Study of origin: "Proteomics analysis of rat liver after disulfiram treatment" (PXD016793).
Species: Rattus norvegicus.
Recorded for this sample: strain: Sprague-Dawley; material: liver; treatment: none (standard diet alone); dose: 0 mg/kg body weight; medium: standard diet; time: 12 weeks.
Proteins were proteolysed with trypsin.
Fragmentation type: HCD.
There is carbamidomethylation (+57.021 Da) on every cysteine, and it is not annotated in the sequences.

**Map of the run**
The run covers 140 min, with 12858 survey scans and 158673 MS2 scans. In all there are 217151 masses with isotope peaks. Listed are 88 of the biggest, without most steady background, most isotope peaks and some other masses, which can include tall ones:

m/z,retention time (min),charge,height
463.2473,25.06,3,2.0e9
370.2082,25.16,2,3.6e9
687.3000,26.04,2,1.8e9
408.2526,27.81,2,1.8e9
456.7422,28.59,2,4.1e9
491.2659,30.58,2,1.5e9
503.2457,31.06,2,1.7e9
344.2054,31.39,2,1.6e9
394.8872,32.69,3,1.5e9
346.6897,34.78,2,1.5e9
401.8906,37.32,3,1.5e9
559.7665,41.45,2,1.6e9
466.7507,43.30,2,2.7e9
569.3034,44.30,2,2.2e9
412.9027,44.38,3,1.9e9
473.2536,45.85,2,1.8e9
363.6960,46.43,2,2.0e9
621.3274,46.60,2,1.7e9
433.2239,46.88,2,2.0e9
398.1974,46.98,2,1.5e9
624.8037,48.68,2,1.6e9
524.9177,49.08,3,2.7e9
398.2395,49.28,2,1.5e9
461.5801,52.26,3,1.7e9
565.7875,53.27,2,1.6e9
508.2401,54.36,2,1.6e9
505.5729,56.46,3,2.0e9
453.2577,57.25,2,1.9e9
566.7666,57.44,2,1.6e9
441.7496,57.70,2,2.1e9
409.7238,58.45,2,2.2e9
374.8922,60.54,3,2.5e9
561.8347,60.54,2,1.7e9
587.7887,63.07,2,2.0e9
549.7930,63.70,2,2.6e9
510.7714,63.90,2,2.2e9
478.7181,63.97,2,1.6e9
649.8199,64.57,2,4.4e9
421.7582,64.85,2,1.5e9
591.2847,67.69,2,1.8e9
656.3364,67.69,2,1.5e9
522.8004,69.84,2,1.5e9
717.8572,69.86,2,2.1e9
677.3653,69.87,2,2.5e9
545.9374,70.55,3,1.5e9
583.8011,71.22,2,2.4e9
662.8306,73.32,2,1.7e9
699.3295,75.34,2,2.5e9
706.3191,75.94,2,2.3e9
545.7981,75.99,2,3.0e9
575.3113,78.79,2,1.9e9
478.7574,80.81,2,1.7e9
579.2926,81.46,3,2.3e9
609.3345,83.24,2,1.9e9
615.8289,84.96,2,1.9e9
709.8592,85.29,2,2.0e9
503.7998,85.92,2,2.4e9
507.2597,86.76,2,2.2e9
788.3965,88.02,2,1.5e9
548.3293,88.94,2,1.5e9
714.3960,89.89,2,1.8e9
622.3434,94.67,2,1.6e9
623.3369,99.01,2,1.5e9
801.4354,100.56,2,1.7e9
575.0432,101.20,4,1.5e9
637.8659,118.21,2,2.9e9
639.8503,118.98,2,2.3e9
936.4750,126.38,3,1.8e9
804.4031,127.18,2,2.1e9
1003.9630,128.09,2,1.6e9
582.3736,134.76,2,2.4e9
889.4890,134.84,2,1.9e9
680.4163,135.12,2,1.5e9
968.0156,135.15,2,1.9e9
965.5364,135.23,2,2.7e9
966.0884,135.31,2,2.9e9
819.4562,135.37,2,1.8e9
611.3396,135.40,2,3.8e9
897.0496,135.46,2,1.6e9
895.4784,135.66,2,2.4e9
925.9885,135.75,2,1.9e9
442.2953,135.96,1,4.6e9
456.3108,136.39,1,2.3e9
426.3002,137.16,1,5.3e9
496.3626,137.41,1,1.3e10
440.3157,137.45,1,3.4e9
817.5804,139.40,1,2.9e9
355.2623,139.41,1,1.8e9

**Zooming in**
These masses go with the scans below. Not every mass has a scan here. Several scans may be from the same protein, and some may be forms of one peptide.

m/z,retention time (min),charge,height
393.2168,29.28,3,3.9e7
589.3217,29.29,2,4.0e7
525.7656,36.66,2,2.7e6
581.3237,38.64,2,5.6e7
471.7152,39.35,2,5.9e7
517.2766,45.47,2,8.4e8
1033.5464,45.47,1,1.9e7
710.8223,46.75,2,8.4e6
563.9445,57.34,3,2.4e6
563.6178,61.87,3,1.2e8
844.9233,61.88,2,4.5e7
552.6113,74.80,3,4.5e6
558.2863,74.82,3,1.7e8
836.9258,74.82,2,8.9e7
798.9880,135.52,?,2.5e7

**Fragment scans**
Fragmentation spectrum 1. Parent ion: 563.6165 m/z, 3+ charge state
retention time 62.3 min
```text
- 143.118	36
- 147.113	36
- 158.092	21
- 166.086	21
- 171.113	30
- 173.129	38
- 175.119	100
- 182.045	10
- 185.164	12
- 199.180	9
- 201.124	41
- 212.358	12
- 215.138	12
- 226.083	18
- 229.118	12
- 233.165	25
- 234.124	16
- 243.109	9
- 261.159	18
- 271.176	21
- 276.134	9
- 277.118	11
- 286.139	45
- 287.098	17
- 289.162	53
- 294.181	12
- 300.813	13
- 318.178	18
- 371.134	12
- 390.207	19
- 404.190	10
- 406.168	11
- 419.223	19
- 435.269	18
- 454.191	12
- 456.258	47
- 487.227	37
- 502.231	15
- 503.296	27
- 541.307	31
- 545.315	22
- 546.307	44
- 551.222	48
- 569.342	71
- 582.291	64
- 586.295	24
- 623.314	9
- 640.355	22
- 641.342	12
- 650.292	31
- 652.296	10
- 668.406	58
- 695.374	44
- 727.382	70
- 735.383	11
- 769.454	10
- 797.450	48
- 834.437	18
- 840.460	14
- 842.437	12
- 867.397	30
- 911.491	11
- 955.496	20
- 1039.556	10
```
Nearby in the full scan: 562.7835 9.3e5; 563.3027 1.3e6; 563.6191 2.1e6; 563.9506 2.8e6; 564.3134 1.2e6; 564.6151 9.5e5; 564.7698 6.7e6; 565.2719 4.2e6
Shortlist:
#1 IRADIVENQVM[Oxidation]DNR: 99%
Source protein: Glutathione S-transferase Mu 1 (Gstm1, P04905)
Annotation:
175.119,y1
569.342,b5
668.406,b6
289.162,y2
797.450,b7
551.222,y4
456.258,b4
487.227,y4-CH4SO
650.292,y5
586.295,y5-CH4SO
158.092,y1-NH3
911.491,b8
404.190,y3
1039.556,b9
769.454,a7
Probable second peptide in the scan: GLDISHISQR (2+, m/z 563.31): b2 171.113, b3 286.139, y3 390.207, y4 503.296, b6 623.314, y5 640.355, y6 727.382, y8 955.496

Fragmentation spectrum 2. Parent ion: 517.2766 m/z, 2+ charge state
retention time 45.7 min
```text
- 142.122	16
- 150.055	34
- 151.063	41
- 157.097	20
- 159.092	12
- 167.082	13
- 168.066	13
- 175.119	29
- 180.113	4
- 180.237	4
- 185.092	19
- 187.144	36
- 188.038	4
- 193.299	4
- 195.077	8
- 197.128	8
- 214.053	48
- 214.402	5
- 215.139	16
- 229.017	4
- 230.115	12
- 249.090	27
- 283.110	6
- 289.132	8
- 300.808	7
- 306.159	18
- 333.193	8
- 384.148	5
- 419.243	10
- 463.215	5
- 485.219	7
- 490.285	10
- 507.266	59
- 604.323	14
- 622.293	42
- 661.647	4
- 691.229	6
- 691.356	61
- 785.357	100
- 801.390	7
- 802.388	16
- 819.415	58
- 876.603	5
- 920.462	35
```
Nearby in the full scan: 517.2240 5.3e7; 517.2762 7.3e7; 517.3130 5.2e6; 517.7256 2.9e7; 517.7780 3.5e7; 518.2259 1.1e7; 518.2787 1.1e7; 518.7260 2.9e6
Shortlist:
#1 ITQSNAIMR: 99%
Source protein: Glutathione S-transferase Mu 1 (Gstm1, P04905)
Annotation:
691.356,y6
819.415,y7
187.144,a2
920.462,y8
175.119,y1
306.159,y2
215.139,b2
802.388,y7-NH3
604.323,y5
419.243,y3
490.285,y4
197.128,b2-H2O
289.132,y2-NH3

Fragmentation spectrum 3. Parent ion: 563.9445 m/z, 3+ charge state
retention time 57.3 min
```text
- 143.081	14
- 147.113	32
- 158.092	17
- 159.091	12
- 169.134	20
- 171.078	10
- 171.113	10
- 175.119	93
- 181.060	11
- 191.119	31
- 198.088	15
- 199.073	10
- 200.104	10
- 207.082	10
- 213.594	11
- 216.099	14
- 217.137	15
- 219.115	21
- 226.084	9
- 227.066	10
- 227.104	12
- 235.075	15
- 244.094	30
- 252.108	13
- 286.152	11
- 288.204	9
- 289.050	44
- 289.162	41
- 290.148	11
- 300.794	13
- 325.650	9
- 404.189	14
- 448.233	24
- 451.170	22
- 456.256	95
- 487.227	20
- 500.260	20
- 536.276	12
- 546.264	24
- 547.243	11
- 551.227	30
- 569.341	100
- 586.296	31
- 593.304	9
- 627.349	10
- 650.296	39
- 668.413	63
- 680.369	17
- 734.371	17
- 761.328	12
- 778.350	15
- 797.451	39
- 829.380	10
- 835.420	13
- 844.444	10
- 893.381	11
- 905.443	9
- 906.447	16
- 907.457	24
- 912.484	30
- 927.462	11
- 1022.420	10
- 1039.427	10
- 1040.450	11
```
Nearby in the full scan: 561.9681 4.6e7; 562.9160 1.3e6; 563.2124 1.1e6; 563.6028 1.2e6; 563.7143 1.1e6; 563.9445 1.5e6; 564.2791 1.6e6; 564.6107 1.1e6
Against scan 1, this peptide measures about 0.98 Da heavier. Recurring here: scan 1's b5, b6, b7, y1, y2, y3, y4 and y5. Shifted by that mass: that scan's b8 to 912.484.
Shortlist:
#1 IRADIVEN[Deamidated]QVM[Oxidation]DNR: 99%
Source protein: Glutathione S-transferase Mu 1 (Gstm1, P04905)
Annotation:
569.341,b5
456.256,b4
175.119,y1
668.413,b6
289.162,y2
797.451,b7
650.296,y5
586.296,y5-CH4SO
244.094,internal-N[Deamidated]Q
912.484,b8
551.227,y4
448.233,b8-NH3^2
487.227,y4-CH4SO
158.092,y1-NH3
778.350,y6
404.189,y3
216.099,internal-N[Deamidated]Q-CO
761.328,y6-NH3
893.381,y7
1022.420,y8
829.380,y7-CH4SO
325.650,y5^2

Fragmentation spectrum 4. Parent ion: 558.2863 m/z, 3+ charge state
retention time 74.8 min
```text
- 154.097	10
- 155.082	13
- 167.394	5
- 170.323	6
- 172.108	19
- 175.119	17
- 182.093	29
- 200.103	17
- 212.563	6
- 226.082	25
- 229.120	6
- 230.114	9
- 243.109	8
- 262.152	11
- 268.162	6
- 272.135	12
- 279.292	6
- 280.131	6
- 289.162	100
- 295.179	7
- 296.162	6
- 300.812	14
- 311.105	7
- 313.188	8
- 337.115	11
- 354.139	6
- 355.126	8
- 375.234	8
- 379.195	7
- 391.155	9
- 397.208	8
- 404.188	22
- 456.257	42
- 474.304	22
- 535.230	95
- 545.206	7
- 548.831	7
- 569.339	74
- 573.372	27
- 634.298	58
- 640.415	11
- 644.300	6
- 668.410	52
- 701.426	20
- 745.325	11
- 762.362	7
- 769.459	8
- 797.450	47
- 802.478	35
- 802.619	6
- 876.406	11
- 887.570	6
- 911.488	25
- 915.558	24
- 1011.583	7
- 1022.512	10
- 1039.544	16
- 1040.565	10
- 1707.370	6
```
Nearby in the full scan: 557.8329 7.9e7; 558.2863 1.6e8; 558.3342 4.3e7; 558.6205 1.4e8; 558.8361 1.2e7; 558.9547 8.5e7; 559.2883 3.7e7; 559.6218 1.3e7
Relative to scan 1, this peptide measures about 15.99 Da lighter. Recurring here: that scan's b5, b6, b7, b8, b9, y1, y2 and y3. Moved by the same mass: scan 1's y4 to 535.230, y5 to 634.298.
Shortlist:
#1 IRADIVENQVMDNR: 99%
Source protein: Glutathione S-transferase Mu 1 (Gstm1, P04905)
Annotation:
289.162,y2
535.230,y4
569.339,b5
634.298,y5
668.410,b6
797.450,b7
456.257,b4
911.488,b8
404.188,y3
175.119,y1
1039.544,b9
272.135,y2-NH3
745.325,y6-NH3
876.406,y7
640.415,a6
243.109,internal-NQ
769.459,a7
762.362,y6
229.120,internal-DI
Probable second peptide in the scan: QAITQVVISR (2+, m/z 557.83): b2 200.103, y2 262.152, b3 313.188, y3 375.234, y4 474.304, y5 573.372, y7 802.478, y8 915.558

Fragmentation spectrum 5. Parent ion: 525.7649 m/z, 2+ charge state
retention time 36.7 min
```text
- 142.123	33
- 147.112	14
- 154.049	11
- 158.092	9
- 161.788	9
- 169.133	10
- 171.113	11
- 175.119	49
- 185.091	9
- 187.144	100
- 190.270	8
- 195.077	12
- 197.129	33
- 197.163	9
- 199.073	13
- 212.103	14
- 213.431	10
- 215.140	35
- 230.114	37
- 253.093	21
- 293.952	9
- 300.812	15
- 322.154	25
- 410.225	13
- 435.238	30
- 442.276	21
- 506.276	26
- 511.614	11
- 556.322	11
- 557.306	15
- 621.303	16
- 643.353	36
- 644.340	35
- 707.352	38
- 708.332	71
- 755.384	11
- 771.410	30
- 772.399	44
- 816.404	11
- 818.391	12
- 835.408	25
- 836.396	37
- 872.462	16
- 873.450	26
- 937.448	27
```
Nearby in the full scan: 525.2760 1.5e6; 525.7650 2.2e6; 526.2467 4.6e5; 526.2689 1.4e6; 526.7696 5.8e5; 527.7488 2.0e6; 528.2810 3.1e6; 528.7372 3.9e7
Against scan 2, this peptide measures about 16.98 Da heavier. The peaks in common include scan 2's b2 and y1. Shifted by that mass: that scan's y5 to 621.303, y6 to 708.332, y7 to 836.396, y8 to 937.448.
Shortlist:
#1 ITQSN[Deamidated]AIM[Oxidation]R: 95%
Source protein: Glutathione S-transferase Mu 1 (Gstm1, P04905)
Annotation:
187.144,a2
708.332,y6
175.119,y1
772.399,y7-CH4SO
230.114,internal-TQ
836.396,y7
215.140,b2
644.340,y6-CH4SO
197.129,b2-H2O
435.238,y3
937.448,y8
506.276,y4
322.154,y2
442.276,y4-CH4SO
621.303,y5
557.306,y5-CH4SO
212.103,internal-TQ-H2O
818.391,y7-H2O
158.092,y1-NH3

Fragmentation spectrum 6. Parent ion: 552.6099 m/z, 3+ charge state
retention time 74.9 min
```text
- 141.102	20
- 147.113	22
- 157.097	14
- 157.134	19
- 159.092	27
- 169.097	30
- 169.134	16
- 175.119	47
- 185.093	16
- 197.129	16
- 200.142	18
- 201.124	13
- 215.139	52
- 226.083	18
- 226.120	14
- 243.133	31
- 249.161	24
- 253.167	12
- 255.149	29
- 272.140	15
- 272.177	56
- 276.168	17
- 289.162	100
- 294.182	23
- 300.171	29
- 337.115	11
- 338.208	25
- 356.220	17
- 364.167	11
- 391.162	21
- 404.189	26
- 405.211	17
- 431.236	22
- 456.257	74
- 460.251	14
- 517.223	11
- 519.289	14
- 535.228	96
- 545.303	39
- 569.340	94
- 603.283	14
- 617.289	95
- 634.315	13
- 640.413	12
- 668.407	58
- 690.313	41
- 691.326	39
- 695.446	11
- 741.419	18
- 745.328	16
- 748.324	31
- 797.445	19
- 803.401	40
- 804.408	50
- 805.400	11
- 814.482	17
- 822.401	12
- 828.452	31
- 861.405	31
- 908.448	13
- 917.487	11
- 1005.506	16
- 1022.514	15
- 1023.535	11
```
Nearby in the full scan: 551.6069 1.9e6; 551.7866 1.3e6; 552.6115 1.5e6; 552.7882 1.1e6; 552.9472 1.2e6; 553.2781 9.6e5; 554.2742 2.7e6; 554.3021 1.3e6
Shortlist:
#1 IRADIVEN[Ammonia-loss]QVMDNR: 40%
#2 IRADIVENQ[Ammonia-loss]VMDNR: 35%
Source protein: Glutathione S-transferase Mu 1 (Gstm1, P04905), if the peptide is right
Annotation, assuming the first:
289.162,y2
535.228,y4
569.340,b5
456.257,b4
668.407,b6
175.119,y1
404.189,y3
797.445,b7
276.168,b5-H2O^2
745.328,y6-NH3
1005.506,b9-NH3
640.413,a6
253.167,b2-NH3
517.223,y4-H2O

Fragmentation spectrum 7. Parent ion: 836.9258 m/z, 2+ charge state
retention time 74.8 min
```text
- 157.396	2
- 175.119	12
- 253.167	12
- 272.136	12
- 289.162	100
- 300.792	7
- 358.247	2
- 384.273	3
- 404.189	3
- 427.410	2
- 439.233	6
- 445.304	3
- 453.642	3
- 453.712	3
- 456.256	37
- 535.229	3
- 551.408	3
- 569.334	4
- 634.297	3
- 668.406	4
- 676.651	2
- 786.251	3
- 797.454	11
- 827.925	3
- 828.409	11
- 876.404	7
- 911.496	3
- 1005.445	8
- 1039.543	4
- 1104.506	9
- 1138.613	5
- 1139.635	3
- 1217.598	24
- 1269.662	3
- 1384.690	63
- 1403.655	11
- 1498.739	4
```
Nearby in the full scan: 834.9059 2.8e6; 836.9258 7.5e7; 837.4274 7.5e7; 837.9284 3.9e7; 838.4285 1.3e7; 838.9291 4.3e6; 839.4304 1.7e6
The same neutral mass as scan 4, in a different charge state and at about the same time. Recurring here: scan 4's b8, b9, y1, y2, y3, y4, y5 and y7.
Shortlist:
#1 IRADIVENQVMDNR: 99%
Source protein: Glutathione S-transferase Mu 1 (Gstm1, P04905)
Annotation:
289.162,y2
1384.690,b12
456.256,b4
1217.598,y10
253.167,b2-NH3
175.119,y1
272.136,y2-NH3
1403.655,y12
797.454,b7
828.409,parent-NH3^2
1104.506,y9
1005.445,y8
876.404,y7
439.233,b4-NH3
1138.613,b10
569.334,b5
668.406,b6
1498.739,b13
1039.543,b9
1269.662,b11
535.229,y4
404.189,y3
911.496,b8
827.925,parent-H2O^2
634.297,y5

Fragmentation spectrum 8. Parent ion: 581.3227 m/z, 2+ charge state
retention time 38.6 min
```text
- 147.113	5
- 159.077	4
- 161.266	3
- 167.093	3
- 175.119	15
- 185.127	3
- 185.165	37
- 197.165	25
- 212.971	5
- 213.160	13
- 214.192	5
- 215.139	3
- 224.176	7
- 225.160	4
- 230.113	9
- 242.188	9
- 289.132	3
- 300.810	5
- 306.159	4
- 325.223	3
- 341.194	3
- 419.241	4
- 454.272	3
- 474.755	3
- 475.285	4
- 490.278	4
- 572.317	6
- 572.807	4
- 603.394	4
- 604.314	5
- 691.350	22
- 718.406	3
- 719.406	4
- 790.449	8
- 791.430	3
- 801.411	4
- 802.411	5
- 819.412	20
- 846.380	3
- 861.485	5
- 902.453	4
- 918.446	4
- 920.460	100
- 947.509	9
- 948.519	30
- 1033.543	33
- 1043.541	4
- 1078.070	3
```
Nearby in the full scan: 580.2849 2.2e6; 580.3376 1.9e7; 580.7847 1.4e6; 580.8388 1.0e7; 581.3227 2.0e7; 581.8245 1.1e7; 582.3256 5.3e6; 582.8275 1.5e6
Compared with scan 2, this peptide measures about 128.09 Da heavier. Shared peaks include scan 2's y1, y2, y3, y4, y5, y6, y7 and y8.
Shortlist:
#1 KITQSNAIMR: 99%
Source protein: Glutathione S-transferase Mu 1 (Gstm1, P04905)
Annotation:
920.460,y8
1033.543,y9
691.350,y6
819.412,y7
175.119,y1
230.113,internal-TQ
242.188,b2
224.176,b2-H2O
572.317,parent-H2O^2
214.192,a2
604.314,y5
306.159,y2
419.241,y3
902.453,y8-H2O
225.160,b2-NH3
801.411,y7-H2O
490.278,y4
572.807,parent-NH3^2
289.132,y2-NH3
454.272,b4-NH3
185.127,internal-AI
215.139,internal-IT
325.223,b3-H2O

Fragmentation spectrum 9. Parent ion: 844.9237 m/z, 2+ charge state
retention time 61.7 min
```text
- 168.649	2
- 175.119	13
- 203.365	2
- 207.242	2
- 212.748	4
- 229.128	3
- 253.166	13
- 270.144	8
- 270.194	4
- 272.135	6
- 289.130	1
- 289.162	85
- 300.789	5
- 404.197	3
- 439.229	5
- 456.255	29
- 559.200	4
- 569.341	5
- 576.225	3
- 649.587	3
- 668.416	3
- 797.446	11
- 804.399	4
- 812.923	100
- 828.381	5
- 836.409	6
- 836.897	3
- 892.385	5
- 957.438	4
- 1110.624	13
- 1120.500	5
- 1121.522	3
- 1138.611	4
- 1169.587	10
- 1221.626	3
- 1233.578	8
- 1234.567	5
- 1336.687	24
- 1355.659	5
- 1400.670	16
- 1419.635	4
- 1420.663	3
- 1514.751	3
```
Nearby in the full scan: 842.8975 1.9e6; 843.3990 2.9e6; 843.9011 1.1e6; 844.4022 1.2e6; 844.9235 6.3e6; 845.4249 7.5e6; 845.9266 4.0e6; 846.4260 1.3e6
Same neutral mass as scan 1, in a different charge state. The peaks in common include scan 1's b4, b5, b6, b7, y1, y2 and y3.
Shortlist:
#1 IRADIVENQVM[Oxidation]DNR: 99%
Source protein: Glutathione S-transferase Mu 1 (Gstm1, P04905)
Annotation:
812.923,parent-CH4SO^2
289.162,y2
456.255,b4
1336.687,b12-CH4SO
1400.670,b12
1110.624,a10
175.119,y1
253.166,b2-NH3
797.446,b7
1169.587,y10-CH4SO
1233.578,y10
836.409,parent-NH3^2
272.135,y2-NH3
1355.659,y12-CH4SO
569.341,b5
892.385,y7
439.229,b4-NH3
1120.500,y9
957.438,y8-CH4SO
270.194,b2
1138.611,b10
1419.635,y12
668.416,b6
1514.751,b13
404.197,y3

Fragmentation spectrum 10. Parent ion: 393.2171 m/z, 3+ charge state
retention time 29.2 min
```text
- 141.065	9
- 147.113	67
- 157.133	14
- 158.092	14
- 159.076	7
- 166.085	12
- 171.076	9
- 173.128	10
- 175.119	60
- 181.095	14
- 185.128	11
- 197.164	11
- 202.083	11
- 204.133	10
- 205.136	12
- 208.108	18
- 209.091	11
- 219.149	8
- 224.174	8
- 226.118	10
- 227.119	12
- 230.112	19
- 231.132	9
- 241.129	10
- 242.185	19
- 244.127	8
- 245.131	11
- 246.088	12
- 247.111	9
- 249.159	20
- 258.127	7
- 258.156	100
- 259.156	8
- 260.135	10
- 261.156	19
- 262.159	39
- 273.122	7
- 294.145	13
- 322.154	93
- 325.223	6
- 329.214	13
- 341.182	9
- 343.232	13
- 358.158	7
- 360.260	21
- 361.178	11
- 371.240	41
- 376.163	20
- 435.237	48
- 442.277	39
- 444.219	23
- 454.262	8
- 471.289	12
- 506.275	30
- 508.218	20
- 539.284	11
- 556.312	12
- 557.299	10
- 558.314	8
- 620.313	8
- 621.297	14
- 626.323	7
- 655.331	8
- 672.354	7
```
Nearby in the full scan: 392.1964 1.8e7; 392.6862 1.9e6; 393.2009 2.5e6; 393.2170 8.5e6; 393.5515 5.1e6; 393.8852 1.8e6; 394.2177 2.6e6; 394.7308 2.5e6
Compared with scan 8, the neutral mass is about 16.00 Da heavier. Shared peaks include scan 8's b2 and y1. Shifted by that mass: that scan's y2 to 322.154, y3 to 435.237, y4 to 506.275, y5 to 620.313.
Shortlist:
#1 KITQSNAIM[Oxidation]R: 99%
Source protein: Glutathione S-transferase Mu 1 (Gstm1, P04905)
Annotation:
258.156,y2-CH4SO
322.154,y2
175.119,y1
435.237,y3
371.240,y3-CH4SO
442.277,y4-CH4SO
506.275,y4
242.185,b2
158.092,y1-NH3
343.232,b3
471.289,b4
245.131,y4-NH3^2
620.313,y5
655.331,b6-NH3
558.314,b5
224.174,b2-H2O
454.262,b4-NH3
672.354,b6
325.223,b3-H2O

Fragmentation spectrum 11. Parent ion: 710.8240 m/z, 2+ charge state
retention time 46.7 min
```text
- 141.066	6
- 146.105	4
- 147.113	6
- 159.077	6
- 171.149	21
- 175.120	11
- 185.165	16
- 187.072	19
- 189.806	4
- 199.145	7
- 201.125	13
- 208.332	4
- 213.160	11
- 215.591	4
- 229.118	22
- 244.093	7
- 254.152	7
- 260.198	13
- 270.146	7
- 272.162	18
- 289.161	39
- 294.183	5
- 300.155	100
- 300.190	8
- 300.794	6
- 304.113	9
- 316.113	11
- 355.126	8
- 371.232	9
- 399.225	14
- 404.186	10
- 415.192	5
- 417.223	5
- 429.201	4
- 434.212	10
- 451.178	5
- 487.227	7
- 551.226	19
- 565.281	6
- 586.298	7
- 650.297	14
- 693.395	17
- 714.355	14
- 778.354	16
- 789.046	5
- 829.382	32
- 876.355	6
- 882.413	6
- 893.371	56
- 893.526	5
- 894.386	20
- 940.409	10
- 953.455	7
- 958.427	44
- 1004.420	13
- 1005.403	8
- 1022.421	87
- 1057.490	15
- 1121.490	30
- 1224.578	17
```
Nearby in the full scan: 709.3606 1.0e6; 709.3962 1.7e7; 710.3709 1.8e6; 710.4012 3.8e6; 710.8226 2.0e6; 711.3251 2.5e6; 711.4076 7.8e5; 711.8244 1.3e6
Against scan 3, this peptide measures about 269.18 Da lighter. Shared peaks include scan 3's y1, y2, y3, y4, y5, y6, y7 and y8. Shifted by that mass: that scan's b4 to 187.072 (b2 here), b5 to 300.155 (b3 here), b6 to 399.225 (b4 here).
Shortlist:
#1 ADIVEN[Deamidated]QVM[Oxidation]DNR: 95%
Source protein: Glutathione S-transferase Mu 1 (Gstm1, P04905)
Annotation:
300.155,b3
1022.421,y8
893.371,y7
958.427,y8-CH4SO
289.161,y2
829.382,y7-CH4SO
1121.490,y9
229.118,internal-DI
551.226,y4
187.072,b2
272.162,a3
778.354,y6
185.165,internal-IV-CO
1057.490,y9-CH4SO
650.297,y5
714.355,y6-CH4SO
399.225,b4
1004.420,y8-H2O
201.125,internal-DI-CO
213.160,internal-IV
175.120,y1
404.186,y3
371.232,a4
1005.403,y8-NH3
586.298,y5-CH4SO
244.093,internal-N[Deamidated]Q
953.455,b9-CH4SO
487.227,y4-CH4SO
876.355,y7-NH3
159.077,a2

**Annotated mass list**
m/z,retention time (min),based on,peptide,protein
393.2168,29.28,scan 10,KITQSNAIM[Oxidation]R,Gstm1
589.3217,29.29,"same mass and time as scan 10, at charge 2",KITQSNAIM[Oxidation]R,Gstm1
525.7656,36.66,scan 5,ITQSN[Deamidated]AIM[Oxidation]R,Gstm1
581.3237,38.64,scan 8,KITQSNAIMR,Gstm1
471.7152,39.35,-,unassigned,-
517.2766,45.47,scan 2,ITQSNAIMR,Gstm1
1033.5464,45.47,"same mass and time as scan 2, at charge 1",ITQSNAIMR,Gstm1
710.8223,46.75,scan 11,ADIVEN[Deamidated]QVM[Oxidation]DNR,Gstm1
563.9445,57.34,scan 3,IRADIVEN[Deamidated]QVM[Oxidation]DNR,Gstm1
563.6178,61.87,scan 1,IRADIVENQVM[Oxidation]DNR,Gstm1
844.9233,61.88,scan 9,IRADIVENQVM[Oxidation]DNR,Gstm1
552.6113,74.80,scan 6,IRADIVEN[Ammonia-loss]QVMDNR (only a guess),"Gstm1, if the peptide is right"
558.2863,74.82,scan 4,IRADIVENQVMDNR,Gstm1
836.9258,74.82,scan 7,IRADIVENQVMDNR,Gstm1
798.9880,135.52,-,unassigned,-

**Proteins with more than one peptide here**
- Scans 1, 2, 3, 4, 5, 7, 8, 9, 10 and 11: 4 peptides of Glutathione S-transferase Mu 1 (Gstm1, P04905). These scans cover residues 69-78 and 95-108 of its 218 residues. Scan 6 may belong here too.